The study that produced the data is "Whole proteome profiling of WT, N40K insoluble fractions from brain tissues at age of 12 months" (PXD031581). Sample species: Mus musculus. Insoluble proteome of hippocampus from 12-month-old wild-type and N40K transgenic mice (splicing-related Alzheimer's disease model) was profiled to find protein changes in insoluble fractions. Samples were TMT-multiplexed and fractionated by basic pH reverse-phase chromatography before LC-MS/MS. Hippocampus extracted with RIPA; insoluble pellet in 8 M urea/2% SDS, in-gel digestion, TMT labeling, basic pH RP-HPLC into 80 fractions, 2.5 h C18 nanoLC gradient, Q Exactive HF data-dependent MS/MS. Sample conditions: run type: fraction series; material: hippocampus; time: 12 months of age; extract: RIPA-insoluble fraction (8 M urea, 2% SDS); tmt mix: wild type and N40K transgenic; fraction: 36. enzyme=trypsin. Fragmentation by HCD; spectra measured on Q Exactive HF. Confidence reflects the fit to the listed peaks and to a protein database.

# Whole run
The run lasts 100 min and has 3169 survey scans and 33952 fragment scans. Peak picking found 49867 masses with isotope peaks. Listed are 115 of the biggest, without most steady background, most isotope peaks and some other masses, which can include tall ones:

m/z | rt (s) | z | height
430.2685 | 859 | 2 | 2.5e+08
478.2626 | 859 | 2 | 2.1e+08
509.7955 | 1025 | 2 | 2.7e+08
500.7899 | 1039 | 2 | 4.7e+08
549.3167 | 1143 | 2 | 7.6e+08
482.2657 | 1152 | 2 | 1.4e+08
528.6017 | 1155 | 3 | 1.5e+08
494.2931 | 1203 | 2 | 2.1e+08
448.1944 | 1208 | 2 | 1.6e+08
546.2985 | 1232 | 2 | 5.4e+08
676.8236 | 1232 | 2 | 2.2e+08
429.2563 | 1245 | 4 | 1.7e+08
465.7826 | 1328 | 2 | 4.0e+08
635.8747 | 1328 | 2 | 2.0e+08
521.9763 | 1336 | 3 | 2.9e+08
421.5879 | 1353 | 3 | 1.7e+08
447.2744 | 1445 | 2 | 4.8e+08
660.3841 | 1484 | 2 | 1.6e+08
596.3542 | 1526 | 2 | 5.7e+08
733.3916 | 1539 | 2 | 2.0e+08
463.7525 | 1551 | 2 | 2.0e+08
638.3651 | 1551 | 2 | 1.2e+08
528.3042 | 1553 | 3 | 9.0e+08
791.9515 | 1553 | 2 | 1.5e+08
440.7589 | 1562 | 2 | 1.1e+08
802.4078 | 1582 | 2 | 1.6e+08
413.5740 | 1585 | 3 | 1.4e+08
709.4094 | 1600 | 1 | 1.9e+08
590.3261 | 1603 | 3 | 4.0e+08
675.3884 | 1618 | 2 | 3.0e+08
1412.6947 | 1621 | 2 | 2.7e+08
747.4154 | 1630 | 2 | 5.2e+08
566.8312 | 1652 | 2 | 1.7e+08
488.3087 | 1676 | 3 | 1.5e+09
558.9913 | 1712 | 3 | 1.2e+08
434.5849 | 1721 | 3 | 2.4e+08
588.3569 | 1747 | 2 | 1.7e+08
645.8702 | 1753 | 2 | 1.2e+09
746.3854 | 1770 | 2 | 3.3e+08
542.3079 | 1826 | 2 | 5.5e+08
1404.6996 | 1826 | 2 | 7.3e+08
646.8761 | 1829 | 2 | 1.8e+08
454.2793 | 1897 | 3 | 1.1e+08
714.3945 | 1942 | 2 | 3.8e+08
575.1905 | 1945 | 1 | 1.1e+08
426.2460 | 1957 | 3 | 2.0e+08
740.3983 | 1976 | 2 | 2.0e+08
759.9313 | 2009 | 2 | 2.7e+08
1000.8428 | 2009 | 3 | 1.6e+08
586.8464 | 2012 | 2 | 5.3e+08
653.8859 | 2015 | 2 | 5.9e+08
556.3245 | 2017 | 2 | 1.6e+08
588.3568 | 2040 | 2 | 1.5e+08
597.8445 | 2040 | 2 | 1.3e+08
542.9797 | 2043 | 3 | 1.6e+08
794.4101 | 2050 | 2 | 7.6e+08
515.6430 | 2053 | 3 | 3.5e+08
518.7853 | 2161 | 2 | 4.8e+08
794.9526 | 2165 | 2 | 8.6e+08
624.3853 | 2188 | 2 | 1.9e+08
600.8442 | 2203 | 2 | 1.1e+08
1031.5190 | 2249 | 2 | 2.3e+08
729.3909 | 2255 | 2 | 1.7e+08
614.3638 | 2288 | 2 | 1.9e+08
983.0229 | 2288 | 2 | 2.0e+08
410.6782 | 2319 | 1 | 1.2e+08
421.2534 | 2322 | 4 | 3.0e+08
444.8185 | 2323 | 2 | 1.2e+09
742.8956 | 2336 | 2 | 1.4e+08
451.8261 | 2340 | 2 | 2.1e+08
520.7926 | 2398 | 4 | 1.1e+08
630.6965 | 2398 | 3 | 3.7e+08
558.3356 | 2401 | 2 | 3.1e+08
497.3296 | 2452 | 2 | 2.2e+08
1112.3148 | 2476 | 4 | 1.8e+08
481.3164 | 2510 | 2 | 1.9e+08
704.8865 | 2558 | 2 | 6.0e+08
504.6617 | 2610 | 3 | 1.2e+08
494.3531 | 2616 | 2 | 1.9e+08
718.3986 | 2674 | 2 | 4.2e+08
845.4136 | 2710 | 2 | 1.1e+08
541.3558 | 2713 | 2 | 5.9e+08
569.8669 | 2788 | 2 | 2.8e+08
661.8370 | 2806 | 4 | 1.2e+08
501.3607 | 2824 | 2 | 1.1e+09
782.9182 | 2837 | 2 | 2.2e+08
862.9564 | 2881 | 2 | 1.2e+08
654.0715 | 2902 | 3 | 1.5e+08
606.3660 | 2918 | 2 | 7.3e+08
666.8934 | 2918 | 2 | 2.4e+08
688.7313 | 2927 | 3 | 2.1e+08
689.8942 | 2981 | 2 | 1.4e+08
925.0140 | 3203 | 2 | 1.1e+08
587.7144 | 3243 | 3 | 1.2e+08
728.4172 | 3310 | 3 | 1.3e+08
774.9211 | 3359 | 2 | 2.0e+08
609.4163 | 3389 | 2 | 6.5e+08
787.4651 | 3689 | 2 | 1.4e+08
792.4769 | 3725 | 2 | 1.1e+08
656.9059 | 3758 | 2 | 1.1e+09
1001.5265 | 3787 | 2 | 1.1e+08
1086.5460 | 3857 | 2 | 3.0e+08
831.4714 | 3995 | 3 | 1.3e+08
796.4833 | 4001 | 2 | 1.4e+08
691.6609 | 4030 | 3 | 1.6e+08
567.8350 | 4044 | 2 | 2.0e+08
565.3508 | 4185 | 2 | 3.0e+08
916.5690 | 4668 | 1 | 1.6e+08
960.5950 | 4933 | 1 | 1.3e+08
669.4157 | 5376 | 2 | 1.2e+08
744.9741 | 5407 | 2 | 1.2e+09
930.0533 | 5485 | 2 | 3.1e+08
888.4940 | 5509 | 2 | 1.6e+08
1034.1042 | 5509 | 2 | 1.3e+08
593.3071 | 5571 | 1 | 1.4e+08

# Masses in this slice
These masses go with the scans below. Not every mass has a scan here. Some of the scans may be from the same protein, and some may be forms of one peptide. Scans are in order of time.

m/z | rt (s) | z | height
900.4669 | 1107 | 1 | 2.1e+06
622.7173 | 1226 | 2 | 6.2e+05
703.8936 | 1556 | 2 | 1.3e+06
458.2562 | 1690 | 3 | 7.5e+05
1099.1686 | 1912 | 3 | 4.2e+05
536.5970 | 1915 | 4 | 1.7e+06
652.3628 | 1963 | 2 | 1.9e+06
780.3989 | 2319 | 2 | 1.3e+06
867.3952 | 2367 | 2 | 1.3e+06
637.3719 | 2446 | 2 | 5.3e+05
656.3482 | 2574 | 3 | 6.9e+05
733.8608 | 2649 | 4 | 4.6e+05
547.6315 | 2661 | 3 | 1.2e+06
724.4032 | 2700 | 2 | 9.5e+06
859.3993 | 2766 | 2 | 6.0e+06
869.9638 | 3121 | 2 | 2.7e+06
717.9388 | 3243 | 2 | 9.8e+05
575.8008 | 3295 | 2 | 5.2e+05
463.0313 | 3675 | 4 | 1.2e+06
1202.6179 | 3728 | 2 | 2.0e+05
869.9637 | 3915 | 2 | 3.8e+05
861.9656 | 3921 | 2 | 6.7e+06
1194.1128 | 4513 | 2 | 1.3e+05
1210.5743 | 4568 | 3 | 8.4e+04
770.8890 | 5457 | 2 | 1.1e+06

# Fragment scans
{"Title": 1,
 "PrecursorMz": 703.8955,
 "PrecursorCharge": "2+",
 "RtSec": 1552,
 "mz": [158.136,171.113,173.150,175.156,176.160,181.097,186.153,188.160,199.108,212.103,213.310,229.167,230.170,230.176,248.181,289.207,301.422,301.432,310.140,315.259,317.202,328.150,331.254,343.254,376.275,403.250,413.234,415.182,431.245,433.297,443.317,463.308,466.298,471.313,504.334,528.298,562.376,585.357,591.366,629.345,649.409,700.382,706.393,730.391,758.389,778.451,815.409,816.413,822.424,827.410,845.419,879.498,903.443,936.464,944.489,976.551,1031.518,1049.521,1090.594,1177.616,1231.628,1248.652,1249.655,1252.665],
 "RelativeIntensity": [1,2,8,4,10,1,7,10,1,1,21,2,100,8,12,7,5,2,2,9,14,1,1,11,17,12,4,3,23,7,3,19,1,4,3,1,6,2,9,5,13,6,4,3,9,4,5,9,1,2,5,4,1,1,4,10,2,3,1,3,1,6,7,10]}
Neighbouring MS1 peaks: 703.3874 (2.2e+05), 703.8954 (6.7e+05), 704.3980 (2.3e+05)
Top candidate: [+229.1629]-SNPTESVSK[+229.1629]
Assignment confidence: probable, 90%
Protein: Motile sperm domain-containing protein 2 (Mospd2, Q9CWP6)
Explained peaks: y1 376.275 | y2 463.308 | y3 562.376 | y4 649.409 | y5 778.451 | y6 879.498 | y7 976.551 | y8 1090.594 | b1 317.202 | b2 431.245 | b3 528.298 | b4 629.345 | b5 758.389 | b6 845.419 | b7 944.489 | b8 1031.518 | b2-H2O 413.234 | b6-H2O 827.410 | a1 289.207 | a2 403.250 | a5 730.391 | int PTE-H2O 310.140 | int PTE 328.150 | int PTES 415.182 | cleaved tag 230.170

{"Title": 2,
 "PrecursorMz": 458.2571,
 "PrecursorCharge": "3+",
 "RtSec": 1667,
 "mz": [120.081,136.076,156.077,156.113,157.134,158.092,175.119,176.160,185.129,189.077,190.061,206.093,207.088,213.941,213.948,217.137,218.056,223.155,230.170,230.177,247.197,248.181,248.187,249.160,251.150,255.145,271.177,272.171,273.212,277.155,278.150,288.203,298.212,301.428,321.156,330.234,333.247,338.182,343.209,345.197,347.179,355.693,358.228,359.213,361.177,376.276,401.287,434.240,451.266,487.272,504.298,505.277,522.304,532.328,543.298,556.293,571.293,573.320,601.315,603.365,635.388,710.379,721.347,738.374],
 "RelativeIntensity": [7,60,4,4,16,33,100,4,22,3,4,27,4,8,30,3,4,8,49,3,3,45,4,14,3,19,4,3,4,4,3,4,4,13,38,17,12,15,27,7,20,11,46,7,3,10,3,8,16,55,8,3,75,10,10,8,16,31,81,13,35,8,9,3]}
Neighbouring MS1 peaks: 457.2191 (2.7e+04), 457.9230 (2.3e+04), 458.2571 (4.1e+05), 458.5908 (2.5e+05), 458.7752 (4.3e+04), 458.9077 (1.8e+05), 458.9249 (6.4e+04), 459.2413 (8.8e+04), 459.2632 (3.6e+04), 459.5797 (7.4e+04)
Top candidate: [+229.1629]-QENHLALYR
Assignment confidence: secure, 99%
Protein: Transmembrane protein 94 (Tmem94, Q7TSH8)
Explained peaks: y1 175.119 | y2 338.182 | y3 451.266 | y4 522.304 | y5 635.388 | b1 358.228 | b2 487.272 | b3 601.315 | b4 738.374 | y1-NH3 158.092 | y2-NH3 321.156 | y3-NH3 434.240 | y4-NH3 505.277 | b4-NH3 721.347 | b4-NH3^2+ 361.177 | a1 330.234 | a3 573.320 | a4 710.379 | int LA-CO 157.134 | int LA 185.129 | int HL-CO 223.155 | int LY-CO 249.160 | int HL 251.150 | int LY 277.155 | int LAL 298.212 | Y immonium 136.076 | cleaved tag 230.170

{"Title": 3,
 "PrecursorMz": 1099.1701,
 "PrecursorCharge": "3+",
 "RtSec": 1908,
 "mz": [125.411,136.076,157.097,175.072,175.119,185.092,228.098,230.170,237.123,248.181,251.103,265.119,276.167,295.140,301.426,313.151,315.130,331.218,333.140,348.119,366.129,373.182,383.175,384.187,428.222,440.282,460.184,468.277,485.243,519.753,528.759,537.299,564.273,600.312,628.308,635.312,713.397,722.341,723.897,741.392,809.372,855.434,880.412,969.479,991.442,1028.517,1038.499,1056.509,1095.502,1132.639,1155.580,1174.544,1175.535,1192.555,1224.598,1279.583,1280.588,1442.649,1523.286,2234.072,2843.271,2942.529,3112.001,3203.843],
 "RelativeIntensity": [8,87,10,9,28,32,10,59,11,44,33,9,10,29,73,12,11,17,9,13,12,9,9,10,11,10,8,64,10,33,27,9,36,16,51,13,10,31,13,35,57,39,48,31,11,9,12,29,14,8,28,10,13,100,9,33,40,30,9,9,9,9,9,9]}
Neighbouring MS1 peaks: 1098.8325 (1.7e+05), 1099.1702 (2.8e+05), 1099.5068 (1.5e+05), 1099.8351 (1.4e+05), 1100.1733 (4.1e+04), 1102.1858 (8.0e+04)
Top candidate: [+229.1629]-THC[+57.0215]LNNSVSSGTYSDYSPSQASSASSNTR selected as M+1
Assignment confidence: secure, 99%
Protein: Leucine-rich repeat-containing protein 7 (Lrrc7, Q80TE7)
Explained peaks: y1 175.119 | y2 276.167 | y5 564.273 | y6 635.312 | y7 722.341 | y8 809.372 | y9 880.412 | y11 1095.502 | y12 1192.555 | y13 1279.583 | y14 1442.649 | b1 331.218 | b2 468.277 | b3 628.308 | b4 741.392 | b5 855.434 | b5^2+ 428.222 | b6 969.479 | b6^2+ 485.243 | b7 1056.509 | b7^2+ 528.759 | b8 1155.580 | y3-NH3 373.182 | y10-NH3 991.442 | y12-H2O 1174.544 | y12-NH3 1175.535 | b7-H2O 1038.499 | b7-H2O^2+ 519.753 | b9-H2O 1224.598 | a2 440.282 | a3 600.312 | a4 713.397 | a7 1028.517 | int SP-CO 157.097 | int SS 175.072 | int SP 185.092 | int TY-CO 237.123 | int YS 251.103 | int TY 265.119 | int PSQ-H2O 295.140 | int PSQ 313.151 | int SSGT 333.140 | int YSD-H2O 348.119 | int YSD 366.129 | int PSQA 384.187 | Y immonium 136.076 | cleaved tag 230.170 | y13 13C 1280.588

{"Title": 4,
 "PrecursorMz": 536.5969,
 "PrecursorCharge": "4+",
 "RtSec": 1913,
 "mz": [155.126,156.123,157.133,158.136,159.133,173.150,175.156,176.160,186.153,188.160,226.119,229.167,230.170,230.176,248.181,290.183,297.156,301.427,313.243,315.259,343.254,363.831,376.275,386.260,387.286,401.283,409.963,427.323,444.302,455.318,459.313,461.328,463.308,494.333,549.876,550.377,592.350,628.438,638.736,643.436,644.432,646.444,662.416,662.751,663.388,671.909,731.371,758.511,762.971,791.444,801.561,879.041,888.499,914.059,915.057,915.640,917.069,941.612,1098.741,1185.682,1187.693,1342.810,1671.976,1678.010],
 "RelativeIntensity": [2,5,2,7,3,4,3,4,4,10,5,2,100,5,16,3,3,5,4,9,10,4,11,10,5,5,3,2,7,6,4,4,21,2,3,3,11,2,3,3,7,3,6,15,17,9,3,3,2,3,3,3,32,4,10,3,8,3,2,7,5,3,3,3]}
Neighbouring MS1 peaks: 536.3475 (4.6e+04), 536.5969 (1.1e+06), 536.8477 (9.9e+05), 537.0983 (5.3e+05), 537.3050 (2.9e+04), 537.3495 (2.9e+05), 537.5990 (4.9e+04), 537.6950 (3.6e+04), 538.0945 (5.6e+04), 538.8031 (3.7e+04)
Top candidate: [+229.1629]-LTK[+229.1629]PK[+229.1629]PQAESK[+229.1629]
Assignment confidence: secure, 99%
Protein: Pleiotrophin (Ptn, P63089)
Explained peaks: y1 376.275 | y2 463.308 | y3 592.350 | y4 663.388 | y5 791.444 | y6 888.499 | y8 1342.810 | y8^2+ 671.909 | b1 343.254 | b2 444.302 | b3 801.561 | b3^2+ 401.283 | b5^2+ 628.438 | b7^3+ 494.333 | a1 315.259 | int PQA 297.156 | cleaved tag 230.170

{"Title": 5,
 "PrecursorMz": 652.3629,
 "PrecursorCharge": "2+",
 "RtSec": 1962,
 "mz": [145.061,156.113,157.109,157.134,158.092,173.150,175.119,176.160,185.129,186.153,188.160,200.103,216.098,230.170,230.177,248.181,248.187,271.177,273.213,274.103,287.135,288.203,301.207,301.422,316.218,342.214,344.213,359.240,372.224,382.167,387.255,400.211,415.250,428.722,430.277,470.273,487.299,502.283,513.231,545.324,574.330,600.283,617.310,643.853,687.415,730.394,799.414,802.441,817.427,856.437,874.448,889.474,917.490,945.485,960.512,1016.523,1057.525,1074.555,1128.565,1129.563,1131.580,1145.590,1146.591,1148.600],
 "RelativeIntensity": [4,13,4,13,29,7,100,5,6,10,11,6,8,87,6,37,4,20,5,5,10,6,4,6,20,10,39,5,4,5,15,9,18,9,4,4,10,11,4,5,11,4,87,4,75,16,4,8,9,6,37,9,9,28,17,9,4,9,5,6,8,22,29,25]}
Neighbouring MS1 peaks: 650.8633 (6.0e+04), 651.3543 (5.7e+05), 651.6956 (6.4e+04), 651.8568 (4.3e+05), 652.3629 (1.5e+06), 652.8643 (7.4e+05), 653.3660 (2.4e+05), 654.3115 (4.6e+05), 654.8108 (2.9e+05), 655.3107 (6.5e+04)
Top candidate: [+229.1629]-NASDLSGAALR
Assignment confidence: secure, 99%
Protein: C2 domain-containing protein 3 (C2cd3, Q52KB6)
Explained peaks: y1 175.119 | y2 288.203 | y3 359.240 | y4 430.277 | y5 487.299 | y6 574.330 | y7 687.415 | y8 802.441 | y9 889.474 | y10 960.512 | b1 344.213 | b2 415.250 | b3 502.283 | b4 617.310 | b5 730.394 | b6 817.427 | b7 874.448 | b8 945.485 | b9 1016.523 | y1-H2O 157.109 | y1-NH3 158.092 | y2-NH3 271.177 | y3-NH3 342.214 | y5-NH3 470.273 | b4-NH3 600.283 | b6-H2O 799.414 | b7-H2O 856.437 | a1 316.218 | a2 387.255 | a8 917.490 | precursor-NH3^2+ 643.853 | int SG 145.061 | int AL-CO 157.134 | int AL 185.129 | int GAA 200.103 | int SGA 216.098 | int ASD 274.103 | int SGAA 287.135 | cleaved tag 230.170

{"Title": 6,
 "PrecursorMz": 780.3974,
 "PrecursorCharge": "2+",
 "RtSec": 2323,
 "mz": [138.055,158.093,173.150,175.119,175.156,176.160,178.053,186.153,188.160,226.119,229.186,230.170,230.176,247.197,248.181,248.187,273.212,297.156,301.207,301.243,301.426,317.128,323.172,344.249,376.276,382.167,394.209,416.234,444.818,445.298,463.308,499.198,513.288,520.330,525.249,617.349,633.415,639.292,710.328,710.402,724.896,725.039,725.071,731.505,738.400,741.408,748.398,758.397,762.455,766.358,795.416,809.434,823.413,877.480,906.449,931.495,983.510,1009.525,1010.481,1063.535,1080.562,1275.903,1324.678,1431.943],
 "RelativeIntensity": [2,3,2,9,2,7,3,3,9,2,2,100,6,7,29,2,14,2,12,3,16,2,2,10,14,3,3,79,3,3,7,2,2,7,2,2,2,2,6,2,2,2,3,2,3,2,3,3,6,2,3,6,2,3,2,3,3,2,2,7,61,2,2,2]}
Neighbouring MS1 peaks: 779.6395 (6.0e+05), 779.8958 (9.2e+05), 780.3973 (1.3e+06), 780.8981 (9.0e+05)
Top candidate: [+229.1629]-ADPPQAM[+15.9949]NALMR
Assignment confidence: uncertain, 60%
Could also be: [+229.1629]-ADPPQAMNALM[+15.9949]R - outside chance, 35%
The peaks do not settle the modification site.
Protein: Interleukin enhancer-binding factor 3 (Ilf3, Q9Z1X4)
Explained peaks under the best match: y1 175.119 | b1 301.207 | b2 416.234 | b3 513.288 | b5 738.400 | b6 809.434 | y1-NH3 158.093 | y7-CH4SO 758.397 | y9-CH4SO 983.510 | y10-CH4SO 1080.562 | a1 273.212 | a5 710.402 | precursor-CH4SO^2+ 748.398 | int PQA 297.156 | int PPQ 323.172 | int PPQA 394.209 | cleaved tag 230.170

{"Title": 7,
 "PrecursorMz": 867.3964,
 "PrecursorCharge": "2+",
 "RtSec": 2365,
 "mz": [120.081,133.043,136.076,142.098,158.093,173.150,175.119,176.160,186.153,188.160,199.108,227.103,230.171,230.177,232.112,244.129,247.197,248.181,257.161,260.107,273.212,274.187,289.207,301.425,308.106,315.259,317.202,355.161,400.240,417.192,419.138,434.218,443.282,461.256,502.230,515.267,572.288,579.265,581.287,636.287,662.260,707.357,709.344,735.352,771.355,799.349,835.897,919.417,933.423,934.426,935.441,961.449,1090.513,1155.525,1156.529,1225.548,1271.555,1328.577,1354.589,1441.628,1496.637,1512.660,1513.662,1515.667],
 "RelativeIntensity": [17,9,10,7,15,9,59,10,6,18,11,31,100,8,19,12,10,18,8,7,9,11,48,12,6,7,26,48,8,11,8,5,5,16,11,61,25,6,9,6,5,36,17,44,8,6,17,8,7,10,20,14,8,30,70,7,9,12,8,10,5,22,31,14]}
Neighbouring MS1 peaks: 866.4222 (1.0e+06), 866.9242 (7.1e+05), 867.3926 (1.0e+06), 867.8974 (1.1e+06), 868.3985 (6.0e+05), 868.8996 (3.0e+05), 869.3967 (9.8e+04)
Top candidate: [+229.1629]-SM[+15.9949]DGYPEQFC[+57.0215]VR
Assignment confidence: secure, 99%
Protein: Leucine-rich repeat-containing protein 7 (Lrrc7, Q80TE7)
Explained peaks: y1 175.119 | y2 274.187 | y3 434.218 | y4 581.287 | y5 709.344 | y7 935.441 | y9 1155.525 | b1 317.202 | b3 579.265 | b4 636.287 | b5 799.349 | y1-NH3 158.093 | y2-NH3 257.161 | y3-NH3 417.192 | b2-CH4SO 400.240 | b3-CH4SO 515.267 | b4-CH4SO 572.288 | b5-CH4SO 735.352 | b7-CH4SO 961.449 | a1 289.207 | a5 771.355 | int PEQ 355.161 | int PEQF 502.230 | int PEQFC[+57.0215] 662.260 | F immonium 120.081 | C(cam) immonium 133.043 | Y immonium 136.076 | cleaved tag 230.171

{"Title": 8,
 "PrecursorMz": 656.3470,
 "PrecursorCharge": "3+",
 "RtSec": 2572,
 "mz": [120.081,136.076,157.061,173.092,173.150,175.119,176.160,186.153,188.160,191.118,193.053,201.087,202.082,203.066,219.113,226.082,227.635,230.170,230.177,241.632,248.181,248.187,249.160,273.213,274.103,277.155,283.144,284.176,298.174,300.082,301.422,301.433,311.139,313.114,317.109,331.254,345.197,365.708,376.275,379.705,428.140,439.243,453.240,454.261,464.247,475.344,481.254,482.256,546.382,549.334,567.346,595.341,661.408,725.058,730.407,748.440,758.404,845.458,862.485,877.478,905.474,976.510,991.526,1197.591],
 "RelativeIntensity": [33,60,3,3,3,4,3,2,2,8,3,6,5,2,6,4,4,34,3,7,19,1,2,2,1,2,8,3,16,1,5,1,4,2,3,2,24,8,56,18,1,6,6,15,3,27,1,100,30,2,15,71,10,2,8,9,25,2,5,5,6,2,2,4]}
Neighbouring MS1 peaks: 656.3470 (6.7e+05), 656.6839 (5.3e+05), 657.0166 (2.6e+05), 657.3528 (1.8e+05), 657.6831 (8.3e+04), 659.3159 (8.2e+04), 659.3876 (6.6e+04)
Top candidate: [+229.1629]-DHLYFAENSDAVK[+229.1629]
Assignment confidence: secure, 99%
Protein: C2 domain-containing protein 3 (C2cd3, Q52KB6)
Explained peaks: y1 376.275 | y2 475.344 | y3 546.382 | y4 661.408 | y5 748.440 | y6 862.485 | y7 991.526 | b1 345.197 | b2 482.256 | b2^2+ 241.632 | b3 595.341 | b3^2+ 298.174 | b4 758.404 | b4^2+ 379.705 | b5 905.474 | b5^2+ 453.240 | b6 976.510 | y6-NH3 845.458 | b2-H2O 464.247 | a2 454.261 | a3 567.346 | a4 730.407 | a5 877.478 | int AE-CO 173.092 | int FA-CO 191.118 | int AE 201.087 | int NS 202.082 | int SD 203.066 | int FA 219.113 | int LY-CO 249.160 | int SDA 274.103 | int LY 277.155 | int YF-CO 283.144 | int YF 311.139 | int NSD 317.109 | F immonium 120.081 | Y immonium 136.076 | cleaved tag 230.170

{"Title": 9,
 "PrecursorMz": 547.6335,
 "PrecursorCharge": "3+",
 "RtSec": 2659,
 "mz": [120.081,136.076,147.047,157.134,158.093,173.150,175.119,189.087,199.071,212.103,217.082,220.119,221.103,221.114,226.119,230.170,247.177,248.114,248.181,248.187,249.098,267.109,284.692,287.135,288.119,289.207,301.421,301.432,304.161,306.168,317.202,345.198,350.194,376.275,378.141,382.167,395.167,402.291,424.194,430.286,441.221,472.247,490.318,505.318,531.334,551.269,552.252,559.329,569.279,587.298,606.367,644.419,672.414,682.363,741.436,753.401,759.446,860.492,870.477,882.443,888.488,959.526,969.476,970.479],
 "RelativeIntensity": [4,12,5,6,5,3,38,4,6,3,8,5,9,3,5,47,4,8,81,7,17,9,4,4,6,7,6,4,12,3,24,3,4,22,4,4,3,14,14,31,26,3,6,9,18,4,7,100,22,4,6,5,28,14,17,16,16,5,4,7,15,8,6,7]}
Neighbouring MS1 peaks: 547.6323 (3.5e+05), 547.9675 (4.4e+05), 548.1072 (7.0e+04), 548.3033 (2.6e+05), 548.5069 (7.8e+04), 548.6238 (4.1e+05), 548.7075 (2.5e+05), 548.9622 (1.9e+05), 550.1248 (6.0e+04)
Top candidate: [+229.1629]-SLELSEALQHER
Assignment confidence: secure, 99%
Protein: Pericentrin (Pcnt, P48725)
Explained peaks: y1 175.119 | y2 304.161 | y3 441.221 | y3^2+ 221.114 | y4 569.279 | y5 682.363 | y6 753.401 | y7 882.443 | y8 969.476 | b1 317.202 | b2 430.286 | b3 559.329 | b4 672.414 | b5 759.446 | b6 888.488 | b7 959.526 | y1-NH3 158.093 | y2-NH3 287.135 | y3-NH3 424.194 | y4-H2O 551.269 | y4-NH3 552.252 | b5-H2O 741.436 | b6-H2O 870.477 | a1 289.207 | a2 402.291 | a3 531.334 | a4 644.419 | a6 860.492 | int SE-CO 189.087 | int SE-H2O 199.071 | int SE 217.082 | int HE-H2O 249.098 | int HE 267.109 | int SEA 288.119 | int QHE 395.167 | cleaved tag 230.170 | y8 13C 970.479

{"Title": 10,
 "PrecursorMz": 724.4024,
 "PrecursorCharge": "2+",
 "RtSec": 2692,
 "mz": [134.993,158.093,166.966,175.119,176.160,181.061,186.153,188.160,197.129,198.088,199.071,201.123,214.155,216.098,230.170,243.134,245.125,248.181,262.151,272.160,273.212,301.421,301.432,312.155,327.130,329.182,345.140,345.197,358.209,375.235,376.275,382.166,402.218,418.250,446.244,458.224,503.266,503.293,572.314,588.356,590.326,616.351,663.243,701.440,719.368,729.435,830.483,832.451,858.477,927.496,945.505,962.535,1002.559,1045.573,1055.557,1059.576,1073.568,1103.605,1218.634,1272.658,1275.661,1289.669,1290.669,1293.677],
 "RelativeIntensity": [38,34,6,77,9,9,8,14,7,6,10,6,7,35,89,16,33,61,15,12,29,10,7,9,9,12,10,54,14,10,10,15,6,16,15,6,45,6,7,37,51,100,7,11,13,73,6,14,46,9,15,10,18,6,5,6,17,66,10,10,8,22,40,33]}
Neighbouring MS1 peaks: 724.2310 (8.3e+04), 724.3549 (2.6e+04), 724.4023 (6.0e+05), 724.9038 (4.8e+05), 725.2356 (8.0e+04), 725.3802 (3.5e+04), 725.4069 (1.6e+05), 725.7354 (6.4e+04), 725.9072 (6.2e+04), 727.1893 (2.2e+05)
Top candidate: [+229.1629]-N[+0.9840]TGLLESQLSR
Assignment confidence: secure, 99%
Protein: TNF receptor-associated factor 3 (Traf3, Q60803)
Explained peaks: y1 175.119 | y2 262.151 | y3 375.235 | y4 503.293 | y5 590.326 | y6 719.368 | y7 832.451 | y9 1002.559 | y10 1103.605 | b1 345.197 | b2 446.244 | b3 503.266 | b4 616.351 | b5 729.435 | b6 858.477 | b7 945.505 | b8 1073.568 | y1-NH3 158.093 | y2-NH3 245.125 | y3-NH3 358.209 | y5-H2O 572.314 | b7-H2O 927.496 | b8-H2O 1055.557 | a2 418.250 | a4 588.356 | a5 701.440 | a6 830.483 | a8 1045.573 | int SQ-H2O 198.088 | int LS 201.123 | int SQ 216.098 | int LE 243.134 | int TGL 272.160 | int ESQ-H2O 327.130 | int SQL 329.182 | int ESQ 345.140 | int LESQ 458.224 | cleaved tag 230.170

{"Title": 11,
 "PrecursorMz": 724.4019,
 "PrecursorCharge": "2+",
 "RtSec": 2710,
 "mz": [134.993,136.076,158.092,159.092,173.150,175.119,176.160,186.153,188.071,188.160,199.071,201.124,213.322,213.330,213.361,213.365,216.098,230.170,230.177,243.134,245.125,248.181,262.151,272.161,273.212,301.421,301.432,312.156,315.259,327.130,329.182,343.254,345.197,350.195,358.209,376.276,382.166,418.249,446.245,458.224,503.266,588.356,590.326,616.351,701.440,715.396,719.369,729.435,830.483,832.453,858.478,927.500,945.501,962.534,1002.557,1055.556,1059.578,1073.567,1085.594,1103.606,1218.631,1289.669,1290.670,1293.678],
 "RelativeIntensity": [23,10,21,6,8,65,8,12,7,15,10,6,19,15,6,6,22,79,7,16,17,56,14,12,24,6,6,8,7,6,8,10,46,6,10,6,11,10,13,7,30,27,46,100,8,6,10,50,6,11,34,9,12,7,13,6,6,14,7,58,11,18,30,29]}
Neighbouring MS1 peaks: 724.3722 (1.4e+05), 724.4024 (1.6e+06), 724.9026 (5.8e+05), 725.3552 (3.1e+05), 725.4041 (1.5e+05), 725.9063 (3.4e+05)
The same precursor as scan 10 and at about the same time. The peaks in common include that scan's b8, y1, y2, y5, y6, y7, y9 and y10.
Top candidate: [+229.1629]-N[+0.9840]TGLLESQLSR
Assignment confidence: secure, 99%
Protein: TNF receptor-associated factor 3 (Traf3, Q60803)
Explained peaks: y1 175.119 | y2 262.151 | y5 590.326 | y6 719.369 | y7 832.453 | y9 1002.557 | y10 1103.606 | b1 345.197 | b2 446.245 | b3 503.266 | b4 616.351 | b5 729.435 | b6 858.478 | b7 945.501 | b8 1073.567 | y1-NH3 158.092 | y2-NH3 245.125 | y3-NH3 358.209 | y10-H2O 1085.594 | b7-H2O 927.500 | b8-H2O 1055.556 | a2 418.249 | a4 588.356 | a5 701.440 | a6 830.483 | precursor-H2O^2+ 715.396 | int LS 201.124 | int SQ 216.098 | int LE 243.134 | int TGL 272.161 | int SQL 329.182 | int LESQ 458.224 | cleaved tag 230.170

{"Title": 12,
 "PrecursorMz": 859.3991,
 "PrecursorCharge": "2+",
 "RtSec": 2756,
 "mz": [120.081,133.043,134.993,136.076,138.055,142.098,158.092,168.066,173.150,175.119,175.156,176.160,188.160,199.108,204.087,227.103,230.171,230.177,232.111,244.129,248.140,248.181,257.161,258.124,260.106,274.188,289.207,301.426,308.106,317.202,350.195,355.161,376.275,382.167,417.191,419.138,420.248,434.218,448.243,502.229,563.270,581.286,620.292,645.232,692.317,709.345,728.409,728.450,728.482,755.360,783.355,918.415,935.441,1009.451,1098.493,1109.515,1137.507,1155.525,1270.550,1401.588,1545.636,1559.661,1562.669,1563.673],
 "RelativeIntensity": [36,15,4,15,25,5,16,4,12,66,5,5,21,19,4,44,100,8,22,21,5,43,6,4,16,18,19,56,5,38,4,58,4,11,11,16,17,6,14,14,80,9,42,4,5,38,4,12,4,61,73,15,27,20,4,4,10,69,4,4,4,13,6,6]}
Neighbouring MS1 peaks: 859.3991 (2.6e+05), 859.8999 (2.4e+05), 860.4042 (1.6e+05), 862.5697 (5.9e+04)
Compared with scan 7, the neutral mass is about 15.99 Da lighter. Shared peaks include scan 7's b1, y1, y2, y3, y4, y5, y7 and y9. Shifted by that mass: scan 7's b3 to 563.270, b4 to 620.292, b5 to 783.355.
Top candidate: [+229.1629]-SMDGYPEQFC[+57.0215]VR
Assignment confidence: secure, 99%
Protein: Leucine-rich repeat-containing protein 7 (Lrrc7, Q80TE7)
Explained peaks: y1 175.119 | y2 274.188 | y3 434.218 | y4 581.286 | y5 709.345 | y7 935.441 | y9 1155.525 | y10 1270.550 | y11 1401.588 | b1 317.202 | b2 448.243 | b3 563.270 | b4 620.292 | b5 783.355 | b7 1009.451 | b8 1137.507 | y1-NH3 158.092 | y2-NH3 257.161 | y3-NH3 417.191 | y5-NH3 692.317 | y7-NH3 918.415 | a1 289.207 | a2 420.248 | a5 755.360 | a8 1109.515 | int PE-CO 199.108 | int PE 227.103 | int C[+57.0215]V-CO 232.111 | int C[+57.0215]V 260.106 | int FC[+57.0215] 308.106 | int PEQ 355.161 | int PEQF 502.229 | F immonium 120.081 | C(cam) immonium 133.043 | Y immonium 136.076 | cleaved tag 230.171

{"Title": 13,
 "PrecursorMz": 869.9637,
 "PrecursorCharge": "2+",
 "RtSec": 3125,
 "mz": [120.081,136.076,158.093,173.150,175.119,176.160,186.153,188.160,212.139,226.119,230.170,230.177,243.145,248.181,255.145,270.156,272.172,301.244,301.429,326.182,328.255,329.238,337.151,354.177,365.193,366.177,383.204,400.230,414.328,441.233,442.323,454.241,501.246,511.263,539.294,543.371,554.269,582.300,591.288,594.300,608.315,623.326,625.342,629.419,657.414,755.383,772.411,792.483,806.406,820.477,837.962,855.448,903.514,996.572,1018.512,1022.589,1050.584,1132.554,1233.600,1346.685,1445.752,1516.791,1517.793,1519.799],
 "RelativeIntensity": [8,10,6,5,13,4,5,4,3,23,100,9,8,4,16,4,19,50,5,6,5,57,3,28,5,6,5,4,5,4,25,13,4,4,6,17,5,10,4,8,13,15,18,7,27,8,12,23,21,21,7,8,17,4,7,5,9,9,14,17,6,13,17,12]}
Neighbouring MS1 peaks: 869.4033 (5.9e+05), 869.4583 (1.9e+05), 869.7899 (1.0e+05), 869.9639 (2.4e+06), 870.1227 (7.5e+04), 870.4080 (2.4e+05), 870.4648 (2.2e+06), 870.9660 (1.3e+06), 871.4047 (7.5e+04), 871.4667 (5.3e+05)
Top candidate: [+229.1629]-VLTNYM[+15.9949]FPQQPR
Assignment confidence: secure, 99%
Protein: Leucine-rich repeat-containing protein 7 (Lrrc7, Q80TE7) (or a close relative)
Explained peaks: y1 175.119 | y2 272.172 | y3 400.230 | y5 625.342 | y6 772.411 | b1 329.238 | b2 442.323 | b3 543.371 | b4 657.414 | b5 820.477 | y1-NH3 158.093 | y2-NH3 255.145 | y3-NH3 383.204 | y4-NH3 511.263 | y5-NH3 608.315 | y6-NH3 755.383 | y7-CH4SO 855.448 | y8-CH4SO 1018.512 | y9-CH4SO 1132.554 | y10-CH4SO 1233.600 | y11-CH4SO 1346.685 | b6-CH4SO 903.514 | b7-CH4SO 1050.584 | a1 301.244 | a2 414.328 | a4 629.419 | a5 792.483 | precursor-CH4SO^2+ 837.962 | int PQ 226.119 | int PQQ 354.177 | int FPQQ 501.246 | F immonium 120.081 | Y immonium 136.076 | cleaved tag 230.170

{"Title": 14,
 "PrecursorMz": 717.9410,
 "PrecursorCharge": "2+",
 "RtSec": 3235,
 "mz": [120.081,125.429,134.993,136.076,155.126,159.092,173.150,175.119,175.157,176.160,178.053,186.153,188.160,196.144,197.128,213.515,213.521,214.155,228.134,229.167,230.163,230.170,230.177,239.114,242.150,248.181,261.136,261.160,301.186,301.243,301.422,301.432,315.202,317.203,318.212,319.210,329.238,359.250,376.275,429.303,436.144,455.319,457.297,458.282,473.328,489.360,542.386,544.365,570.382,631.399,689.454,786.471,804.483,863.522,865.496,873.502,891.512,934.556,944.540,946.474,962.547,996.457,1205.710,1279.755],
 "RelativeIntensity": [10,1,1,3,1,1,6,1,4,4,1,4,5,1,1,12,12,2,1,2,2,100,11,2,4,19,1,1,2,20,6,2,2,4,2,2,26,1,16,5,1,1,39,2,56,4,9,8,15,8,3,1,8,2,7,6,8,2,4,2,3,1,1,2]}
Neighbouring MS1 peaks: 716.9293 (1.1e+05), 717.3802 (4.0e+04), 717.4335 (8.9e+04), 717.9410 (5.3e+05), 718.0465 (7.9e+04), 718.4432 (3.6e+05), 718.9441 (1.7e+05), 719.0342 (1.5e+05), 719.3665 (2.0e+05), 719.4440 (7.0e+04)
Top candidate: [+229.1629]-VQLFSSAPK[+229.1629]
Assignment confidence: secure, 99%
Protein: Centrosomal protein of 164 kDa (Cep164, Q5DU05)
Explained peaks: y1 376.275 | y2 473.328 | y3 544.365 | y4 631.399 | y6 865.496 | b1 329.238 | b2 457.297 | b3 570.382 | b5 804.483 | b6 891.512 | b7 962.547 | y1-NH3 359.250 | y2-H2O 455.319 | b5-H2O 786.471 | b6-H2O 873.502 | b7-H2O 944.540 | a1 301.243 | a2 429.303 | a3 542.386 | a6 863.522 | a7 934.556 | int QL-CO 214.155 | int QL 242.150 | int LF 261.160 | F immonium 120.081 | cleaved tag 230.170

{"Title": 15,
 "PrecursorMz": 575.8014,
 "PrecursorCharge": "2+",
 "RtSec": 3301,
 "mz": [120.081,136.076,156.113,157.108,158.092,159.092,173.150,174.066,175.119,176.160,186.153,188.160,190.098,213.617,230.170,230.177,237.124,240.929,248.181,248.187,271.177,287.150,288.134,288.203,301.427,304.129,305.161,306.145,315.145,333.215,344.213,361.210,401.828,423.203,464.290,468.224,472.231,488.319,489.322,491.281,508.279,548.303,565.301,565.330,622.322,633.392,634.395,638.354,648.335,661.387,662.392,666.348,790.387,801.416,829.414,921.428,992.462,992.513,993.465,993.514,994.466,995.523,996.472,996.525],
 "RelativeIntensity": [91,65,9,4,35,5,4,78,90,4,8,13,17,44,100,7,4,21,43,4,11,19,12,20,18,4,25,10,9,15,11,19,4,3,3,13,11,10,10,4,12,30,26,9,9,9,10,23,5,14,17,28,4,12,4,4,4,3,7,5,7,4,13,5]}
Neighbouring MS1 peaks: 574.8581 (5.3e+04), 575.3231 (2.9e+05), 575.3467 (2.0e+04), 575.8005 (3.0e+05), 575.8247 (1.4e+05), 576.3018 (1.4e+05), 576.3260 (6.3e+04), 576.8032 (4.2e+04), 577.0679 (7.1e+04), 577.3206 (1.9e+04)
Top candidate: [+229.1629]-MFGTYFR
Assignment confidence: secure, 99%
Protein: Dedicator of cytokinesis protein 7 (Dock7, Q8R1A4) (or a close relative)
Explained peaks: y1 175.119 | y6 790.387 | b1 361.210 | b2 508.279 | b3 565.301 | b4 666.348 | b5 829.414 | y1-H2O 157.108 | y1-NH3 158.092 | y2-NH3 305.161 | y3-NH3 468.224 | b4-H2O 648.335 | a1 333.215 | a4 638.354 | a5 801.416 | int FGT-H2O 288.134 | int FGT 306.145 | F immonium 120.081 | Y immonium 136.076 | cleaved tag 230.170

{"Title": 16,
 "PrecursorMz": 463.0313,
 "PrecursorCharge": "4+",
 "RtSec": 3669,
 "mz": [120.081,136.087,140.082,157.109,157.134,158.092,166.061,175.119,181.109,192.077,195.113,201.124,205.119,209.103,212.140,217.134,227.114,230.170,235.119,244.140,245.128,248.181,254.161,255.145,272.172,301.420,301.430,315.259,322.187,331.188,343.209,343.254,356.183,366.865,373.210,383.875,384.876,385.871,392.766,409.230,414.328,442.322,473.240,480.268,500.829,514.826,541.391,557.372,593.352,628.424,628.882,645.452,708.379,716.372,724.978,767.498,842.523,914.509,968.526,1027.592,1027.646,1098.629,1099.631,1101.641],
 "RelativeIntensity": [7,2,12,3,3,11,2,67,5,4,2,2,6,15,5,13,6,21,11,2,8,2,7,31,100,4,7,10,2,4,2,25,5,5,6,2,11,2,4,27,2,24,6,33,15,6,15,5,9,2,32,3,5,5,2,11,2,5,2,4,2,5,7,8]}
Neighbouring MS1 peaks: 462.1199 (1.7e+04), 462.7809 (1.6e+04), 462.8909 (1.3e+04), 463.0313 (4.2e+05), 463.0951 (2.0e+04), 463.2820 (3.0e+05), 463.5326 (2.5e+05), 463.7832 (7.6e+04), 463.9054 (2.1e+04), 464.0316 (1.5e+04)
Top candidate: [+229.1629]-LVVSRPFLDLAHPR
Assignment confidence: secure, 99%
Protein: ATP-binding cassette sub-family D member 3 (Abcd3, P55096)
Explained peaks: y1 175.119 | y2 272.172 | y3 409.230 | y3^2+ 205.119 | y4 480.268 | y5 593.352 | y6 708.379 | y8 968.526 | b1 343.254 | b2 442.322 | b3 541.391 | b4 628.424 | b5^2+ 392.766 | b7^2+ 514.826 | b9^2+ 628.882 | y1-H2O 157.109 | y1-NH3 158.092 | y2-H2O 254.161 | y2-NH3 255.145 | b5-NH3 767.498 | a1 315.259 | a2 414.328 | int AH-CO 181.109 | int AH 209.103 | int PF-CO 217.134 | int HP 235.119 | int SR 244.140 | int PF 245.128 | int LAH 322.187 | int VSR 343.209 | int PFLD 473.240 | F immonium 120.081 | cleaved tag 230.170

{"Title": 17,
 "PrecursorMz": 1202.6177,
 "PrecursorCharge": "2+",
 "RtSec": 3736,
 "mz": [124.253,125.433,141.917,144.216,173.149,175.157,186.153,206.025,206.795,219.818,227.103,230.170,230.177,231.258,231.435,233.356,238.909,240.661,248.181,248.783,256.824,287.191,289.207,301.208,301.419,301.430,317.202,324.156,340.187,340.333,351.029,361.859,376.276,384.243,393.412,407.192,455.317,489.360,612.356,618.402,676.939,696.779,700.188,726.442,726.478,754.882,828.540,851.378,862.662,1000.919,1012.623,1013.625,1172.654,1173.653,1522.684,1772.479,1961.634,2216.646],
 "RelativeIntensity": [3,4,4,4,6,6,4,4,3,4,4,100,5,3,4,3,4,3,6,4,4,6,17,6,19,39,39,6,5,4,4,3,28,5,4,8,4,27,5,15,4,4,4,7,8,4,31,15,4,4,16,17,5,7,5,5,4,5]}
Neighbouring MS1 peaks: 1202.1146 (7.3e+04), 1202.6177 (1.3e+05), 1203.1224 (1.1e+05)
Top candidate: [+229.1629]-SPPEM[+15.9949]LESDC[+57.0215]PSPLELK[+229.1629] selected as M+1
Assignment confidence: favoured, 80%
Could also be: [+229.1629]-SP[+15.9949]PEMLESDC[+57.0215]PSPLELK[+229.1629] selected as M+1 - outside chance, 5%; [+229.1629]-SPP[+15.9949]EMLESDC[+57.0215]PSPLELK[+229.1629] selected as M+1 - outside chance, 5%
The peaks do not settle the modification site.
Protein: Dual specificity calcium/calmodulin-dependent 3',5'-cyclic nucleotide phosphodiesterase 1B (Pde1b, Q01065)
Explained peaks under the best match: y1 376.276 | y2 489.360 | y3 618.402 | y5 828.540 | y7 1012.623 | y8 1172.654 | b1 317.202 | a1 289.207 | int PPE 324.156 | int PLE 340.187 | cleaved tag 230.170 | y7 13C 1013.625 | y8 13C 1173.653

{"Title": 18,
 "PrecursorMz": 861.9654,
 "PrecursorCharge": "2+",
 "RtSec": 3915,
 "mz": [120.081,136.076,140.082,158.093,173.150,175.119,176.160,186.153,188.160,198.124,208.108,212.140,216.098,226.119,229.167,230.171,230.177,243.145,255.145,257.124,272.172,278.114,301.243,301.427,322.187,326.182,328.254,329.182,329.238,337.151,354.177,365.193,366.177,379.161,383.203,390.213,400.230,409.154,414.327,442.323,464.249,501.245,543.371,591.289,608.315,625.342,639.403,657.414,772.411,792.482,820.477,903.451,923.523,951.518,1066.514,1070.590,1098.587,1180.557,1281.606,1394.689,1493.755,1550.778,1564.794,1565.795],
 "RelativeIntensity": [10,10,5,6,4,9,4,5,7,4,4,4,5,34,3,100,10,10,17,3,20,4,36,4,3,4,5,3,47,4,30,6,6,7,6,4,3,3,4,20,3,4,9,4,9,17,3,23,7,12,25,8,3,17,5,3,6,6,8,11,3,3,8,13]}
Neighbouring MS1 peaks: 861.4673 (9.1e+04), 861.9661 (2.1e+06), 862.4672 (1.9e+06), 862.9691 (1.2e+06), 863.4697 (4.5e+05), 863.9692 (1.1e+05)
Compared with scan 13, this peptide measures about 16.00 Da lighter. Recurring here: scan 13's b3, b4, b5, y1, y2, y3, y5 and y6.
Top candidate: [+229.1629]-VLTNYMFPQQPR
Assignment confidence: secure, 99%
Protein: Leucine-rich repeat-containing protein 7 (Lrrc7, Q80TE7) (or a close relative)
Explained peaks: y1 175.119 | y2 272.172 | y3 400.230 | y5 625.342 | y6 772.411 | y7 903.451 | y8 1066.514 | y9 1180.557 | y10 1281.606 | y11 1394.689 | b1 329.238 | b2 442.323 | b3 543.371 | b4 657.414 | b5 820.477 | b6 951.518 | b7 1098.587 | y1-NH3 158.093 | y2-NH3 255.145 | y3-NH3 383.203 | y5-NH3 608.315 | b4-H2O 639.403 | a1 301.243 | a2 414.327 | a5 792.482 | a6 923.523 | a7 1070.590 | int PQ-CO 198.124 | int TN 216.098 | int PQ 226.119 | int QQ 257.124 | int NY 278.114 | int LTN 329.182 | int PQQ 354.177 | int TNY 379.161 | int NYM 409.154 | int FPQQ 501.245 | F immonium 120.081 | Y immonium 136.076 | cleaved tag 230.171

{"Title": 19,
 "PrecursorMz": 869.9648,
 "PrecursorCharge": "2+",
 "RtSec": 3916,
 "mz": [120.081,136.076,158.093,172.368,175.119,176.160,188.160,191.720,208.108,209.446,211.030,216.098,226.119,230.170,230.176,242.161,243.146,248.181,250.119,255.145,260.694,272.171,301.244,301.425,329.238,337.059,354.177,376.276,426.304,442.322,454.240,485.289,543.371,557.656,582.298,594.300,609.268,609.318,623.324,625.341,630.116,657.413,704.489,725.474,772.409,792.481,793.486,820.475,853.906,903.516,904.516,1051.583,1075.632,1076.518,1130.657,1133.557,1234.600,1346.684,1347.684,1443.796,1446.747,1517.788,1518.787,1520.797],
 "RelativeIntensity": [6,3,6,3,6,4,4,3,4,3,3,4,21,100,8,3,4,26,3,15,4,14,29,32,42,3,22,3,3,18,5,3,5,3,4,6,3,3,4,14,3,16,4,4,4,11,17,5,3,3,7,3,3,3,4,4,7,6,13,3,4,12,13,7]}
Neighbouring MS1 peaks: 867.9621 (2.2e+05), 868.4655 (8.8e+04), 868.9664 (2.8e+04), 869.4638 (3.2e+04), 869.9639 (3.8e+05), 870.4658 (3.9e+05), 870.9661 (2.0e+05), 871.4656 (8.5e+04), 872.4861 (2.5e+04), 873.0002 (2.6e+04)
Same precursor as scan 13, but 13 min later. The peaks in common include scan 13's b2, b3, b4, b5, y1, y2, y5 and y6.
Top candidate: [+229.1629]-VLTNYM[+15.9949]FPQQPR
Assignment confidence: secure, 99%
Protein: Leucine-rich repeat-containing protein 7 (Lrrc7, Q80TE7) (or a close relative)
Explained peaks: y1 175.119 | y2 272.171 | y5 625.341 | y6 772.409 | b1 329.238 | b2 442.322 | b3 543.371 | b4 657.413 | b5 820.475 | y1-NH3 158.093 | y2-NH3 255.145 | y11-CH4SO 1346.684 | b6-CH4SO 903.516 | a1 301.244 | a5 792.481 | int PQQ 354.177 | F immonium 120.081 | Y immonium 136.076 | cleaved tag 230.170

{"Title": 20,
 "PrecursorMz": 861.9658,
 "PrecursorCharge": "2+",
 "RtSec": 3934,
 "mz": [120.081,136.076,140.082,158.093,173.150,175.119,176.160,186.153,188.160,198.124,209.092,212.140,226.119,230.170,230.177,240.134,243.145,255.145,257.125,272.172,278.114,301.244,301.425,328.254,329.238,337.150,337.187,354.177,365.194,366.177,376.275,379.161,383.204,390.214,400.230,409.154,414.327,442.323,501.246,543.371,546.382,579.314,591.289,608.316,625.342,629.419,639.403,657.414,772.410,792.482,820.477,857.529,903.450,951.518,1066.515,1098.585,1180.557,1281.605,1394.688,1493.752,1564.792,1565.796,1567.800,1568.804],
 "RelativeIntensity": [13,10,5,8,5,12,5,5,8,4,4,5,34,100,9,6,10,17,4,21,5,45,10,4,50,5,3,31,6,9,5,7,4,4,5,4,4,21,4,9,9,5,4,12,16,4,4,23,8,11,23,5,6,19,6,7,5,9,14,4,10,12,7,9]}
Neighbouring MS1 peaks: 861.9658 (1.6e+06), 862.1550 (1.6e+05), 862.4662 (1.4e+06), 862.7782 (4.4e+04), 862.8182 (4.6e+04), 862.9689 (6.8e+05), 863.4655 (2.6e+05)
The same precursor as scan 18 and at about the same time. Shared peaks include that scan's y3, y5, y6, y7, y8, y9, y10 and y11.
Top candidate: [+229.1629]-VLTNYMFPQQPR
Assignment confidence: secure, 99%
Protein: Leucine-rich repeat-containing protein 7 (Lrrc7, Q80TE7) (or a close relative)
Explained peaks: y1 175.119 | y2 272.172 | y3 400.230 | y5 625.342 | y6 772.410 | y7 903.450 | y8 1066.515 | y9 1180.557 | y10 1281.605 | y11 1394.688 | b1 329.238 | b2 442.323 | b3 543.371 | b4 657.414 | b5 820.477 | b6 951.518 | b7 1098.585 | y1-NH3 158.093 | y2-NH3 255.145 | y3-NH3 383.204 | y5-NH3 608.316 | b4-H2O 639.403 | a1 301.244 | a2 414.327 | a4 629.419 | a5 792.482 | int PQ-CO 198.124 | int PQ 226.119 | int QQ 257.125 | int NY 278.114 | int PQQ 354.177 | int TNY 379.161 | int NYM 409.154 | int FPQQ 501.246 | F immonium 120.081 | Y immonium 136.076 | cleaved tag 230.170

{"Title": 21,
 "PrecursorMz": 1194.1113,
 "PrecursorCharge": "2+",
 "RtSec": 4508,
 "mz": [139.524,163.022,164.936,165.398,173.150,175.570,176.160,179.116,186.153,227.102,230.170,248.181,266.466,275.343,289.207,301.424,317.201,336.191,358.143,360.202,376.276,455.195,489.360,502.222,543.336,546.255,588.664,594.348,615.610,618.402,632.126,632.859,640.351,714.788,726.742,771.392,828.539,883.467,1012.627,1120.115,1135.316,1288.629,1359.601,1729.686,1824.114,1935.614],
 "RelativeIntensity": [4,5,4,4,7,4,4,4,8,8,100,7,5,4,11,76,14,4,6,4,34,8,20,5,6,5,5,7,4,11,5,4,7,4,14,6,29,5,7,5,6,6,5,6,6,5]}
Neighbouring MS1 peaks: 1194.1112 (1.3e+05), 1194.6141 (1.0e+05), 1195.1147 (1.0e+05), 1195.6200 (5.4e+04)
Top candidate: [+229.1629]-SPPEMLESDC[+57.0215]PSPLELK[+229.1629]
Assignment confidence: probable, 90%
Protein: Dual specificity calcium/calmodulin-dependent 3',5'-cyclic nucleotide phosphodiesterase 1B (Pde1b, Q01065)
Explained peaks: y1 376.276 | y2 489.360 | y3 618.402 | y5 828.539 | y7 1012.627 | b1 317.201 | b4 640.351 | b5 771.392 | a1 289.207 | int PEM 358.143 | int PPEM 455.195 | cleaved tag 230.170

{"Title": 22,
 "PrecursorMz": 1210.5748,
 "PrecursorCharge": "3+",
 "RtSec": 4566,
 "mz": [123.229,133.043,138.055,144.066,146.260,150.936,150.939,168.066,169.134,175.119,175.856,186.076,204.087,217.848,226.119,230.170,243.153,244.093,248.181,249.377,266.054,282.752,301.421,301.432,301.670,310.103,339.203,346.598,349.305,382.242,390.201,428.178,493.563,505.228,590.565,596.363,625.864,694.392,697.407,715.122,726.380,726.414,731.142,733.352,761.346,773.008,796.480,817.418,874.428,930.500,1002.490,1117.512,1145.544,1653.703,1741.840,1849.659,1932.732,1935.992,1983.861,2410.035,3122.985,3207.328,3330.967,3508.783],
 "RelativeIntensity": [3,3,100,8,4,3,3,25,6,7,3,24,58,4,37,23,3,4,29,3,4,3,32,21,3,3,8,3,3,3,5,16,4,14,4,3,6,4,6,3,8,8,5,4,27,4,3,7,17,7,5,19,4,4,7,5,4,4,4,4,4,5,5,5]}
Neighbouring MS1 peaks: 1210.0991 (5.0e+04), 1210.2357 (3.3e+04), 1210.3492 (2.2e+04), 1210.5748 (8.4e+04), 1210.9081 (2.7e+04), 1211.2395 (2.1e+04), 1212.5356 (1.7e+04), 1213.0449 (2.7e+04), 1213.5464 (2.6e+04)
Top candidate: [+229.1629]-C[+57.0215]DQQIQDM[+15.9949]PVPQSDPQLAWGC[+57.0215]ISGLQQER
Assignment confidence: probable, 85%
Protein: Leucine-rich repeat-containing protein 7 (Lrrc7, Q80TE7)
Explained peaks: y1 175.119 | y7 817.418 | y8 930.500 | b1 390.201 | b2 505.228 | b4 761.346 | b5 874.428 | b6 1002.490 | b7 1117.512 | a4 733.352 | C(cam) immonium 133.043 | cleaved tag 230.170

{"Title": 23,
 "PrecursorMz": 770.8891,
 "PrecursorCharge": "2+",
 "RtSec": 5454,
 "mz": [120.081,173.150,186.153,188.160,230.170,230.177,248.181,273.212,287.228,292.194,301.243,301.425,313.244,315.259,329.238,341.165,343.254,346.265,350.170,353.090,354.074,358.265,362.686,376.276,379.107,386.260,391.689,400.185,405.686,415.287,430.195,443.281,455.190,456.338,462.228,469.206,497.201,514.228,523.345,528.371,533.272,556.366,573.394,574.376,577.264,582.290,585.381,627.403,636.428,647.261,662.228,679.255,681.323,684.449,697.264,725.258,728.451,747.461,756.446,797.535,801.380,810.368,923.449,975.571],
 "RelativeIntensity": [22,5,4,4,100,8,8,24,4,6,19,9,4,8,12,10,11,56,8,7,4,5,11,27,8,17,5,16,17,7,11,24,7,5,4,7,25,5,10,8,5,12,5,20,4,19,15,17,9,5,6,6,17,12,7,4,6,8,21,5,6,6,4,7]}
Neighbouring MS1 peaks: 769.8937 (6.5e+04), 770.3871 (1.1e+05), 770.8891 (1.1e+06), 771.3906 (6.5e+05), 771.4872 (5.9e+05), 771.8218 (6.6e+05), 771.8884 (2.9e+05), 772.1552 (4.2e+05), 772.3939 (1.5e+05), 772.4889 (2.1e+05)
Top candidate: no peptide assigned

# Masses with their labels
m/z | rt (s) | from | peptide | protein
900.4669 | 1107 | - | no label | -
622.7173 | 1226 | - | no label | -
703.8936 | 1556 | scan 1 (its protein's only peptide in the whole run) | [+229.1629]-SNPTESVSK[+229.1629] | Mospd2 (rests on one peptide)
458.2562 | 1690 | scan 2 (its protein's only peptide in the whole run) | [+229.1629]-QENHLALYR | Tmem94 (rests on one peptide)
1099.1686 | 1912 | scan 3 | [+229.1629]-THC[+57.0215]LNNSVSSGTYSDYSPSQASSASSNTR selected as M+1 | Lrrc7
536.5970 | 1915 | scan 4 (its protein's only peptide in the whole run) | [+229.1629]-LTK[+229.1629]PK[+229.1629]PQAESK[+229.1629] | Ptn (rests on one peptide)
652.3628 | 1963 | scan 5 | [+229.1629]-NASDLSGAALR | C2cd3
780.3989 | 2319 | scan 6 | [+229.1629]-ADPPQAM[+15.9949]NALMR (site uncertain) | Ilf3
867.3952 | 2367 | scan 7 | [+229.1629]-SM[+15.9949]DGYPEQFC[+57.0215]VR | Lrrc7
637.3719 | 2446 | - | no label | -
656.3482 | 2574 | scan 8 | [+229.1629]-DHLYFAENSDAVK[+229.1629] | C2cd3
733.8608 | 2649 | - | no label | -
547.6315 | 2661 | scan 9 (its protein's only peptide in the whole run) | [+229.1629]-SLELSEALQHER | Pcnt (rests on one peptide)
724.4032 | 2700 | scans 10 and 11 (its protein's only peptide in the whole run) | [+229.1629]-N[+0.9840]TGLLESQLSR | Traf3 (rests on one peptide)
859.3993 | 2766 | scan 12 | [+229.1629]-SMDGYPEQFC[+57.0215]VR | Lrrc7
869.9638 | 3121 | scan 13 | [+229.1629]-VLTNYM[+15.9949]FPQQPR | Lrrc7 (or a close relative)
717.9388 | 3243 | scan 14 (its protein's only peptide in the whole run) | [+229.1629]-VQLFSSAPK[+229.1629] | Cep164 (rests on one peptide)
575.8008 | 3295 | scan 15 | [+229.1629]-MFGTYFR | Dock7 (or a close relative)
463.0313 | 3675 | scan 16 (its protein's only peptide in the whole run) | [+229.1629]-LVVSRPFLDLAHPR | Abcd3 (rests on one peptide)
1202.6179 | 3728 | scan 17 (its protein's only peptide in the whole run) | [+229.1629]-SPPEM[+15.9949]LESDC[+57.0215]PSPLELK[+229.1629] selected as M+1 (site uncertain) | Pde1b (rests on one peptide)
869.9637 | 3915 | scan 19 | [+229.1629]-VLTNYM[+15.9949]FPQQPR | Lrrc7 (or a close relative)
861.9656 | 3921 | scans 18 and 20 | [+229.1629]-VLTNYMFPQQPR | Lrrc7 (or a close relative)
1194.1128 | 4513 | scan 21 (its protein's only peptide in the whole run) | [+229.1629]-SPPEMLESDC[+57.0215]PSPLELK[+229.1629] | Pde1b (rests on one peptide)
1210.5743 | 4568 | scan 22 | [+229.1629]-C[+57.0215]DQQIQDM[+15.9949]PVPQSDPQLAWGC[+57.0215]ISGLQQER | Lrrc7
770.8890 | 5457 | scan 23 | no label | -

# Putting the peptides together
- Scans 3, 7, 12, 13, 18, 19, 20 and 22: 4 peptides of Leucine-rich repeat-containing protein 7 (Lrrc7, Q80TE7). These scans cover residues 421-432, 510-538, 675-703 and 1392-1403 of its 1490 residues. 1 of the peptides could also come from a close relative.
- Scans 5 and 8: 2 peptides of C2 domain-containing protein 3 (C2cd3, Q52KB6). These scans cover residues 239-251 and 1527-1537 of its 2323 residues.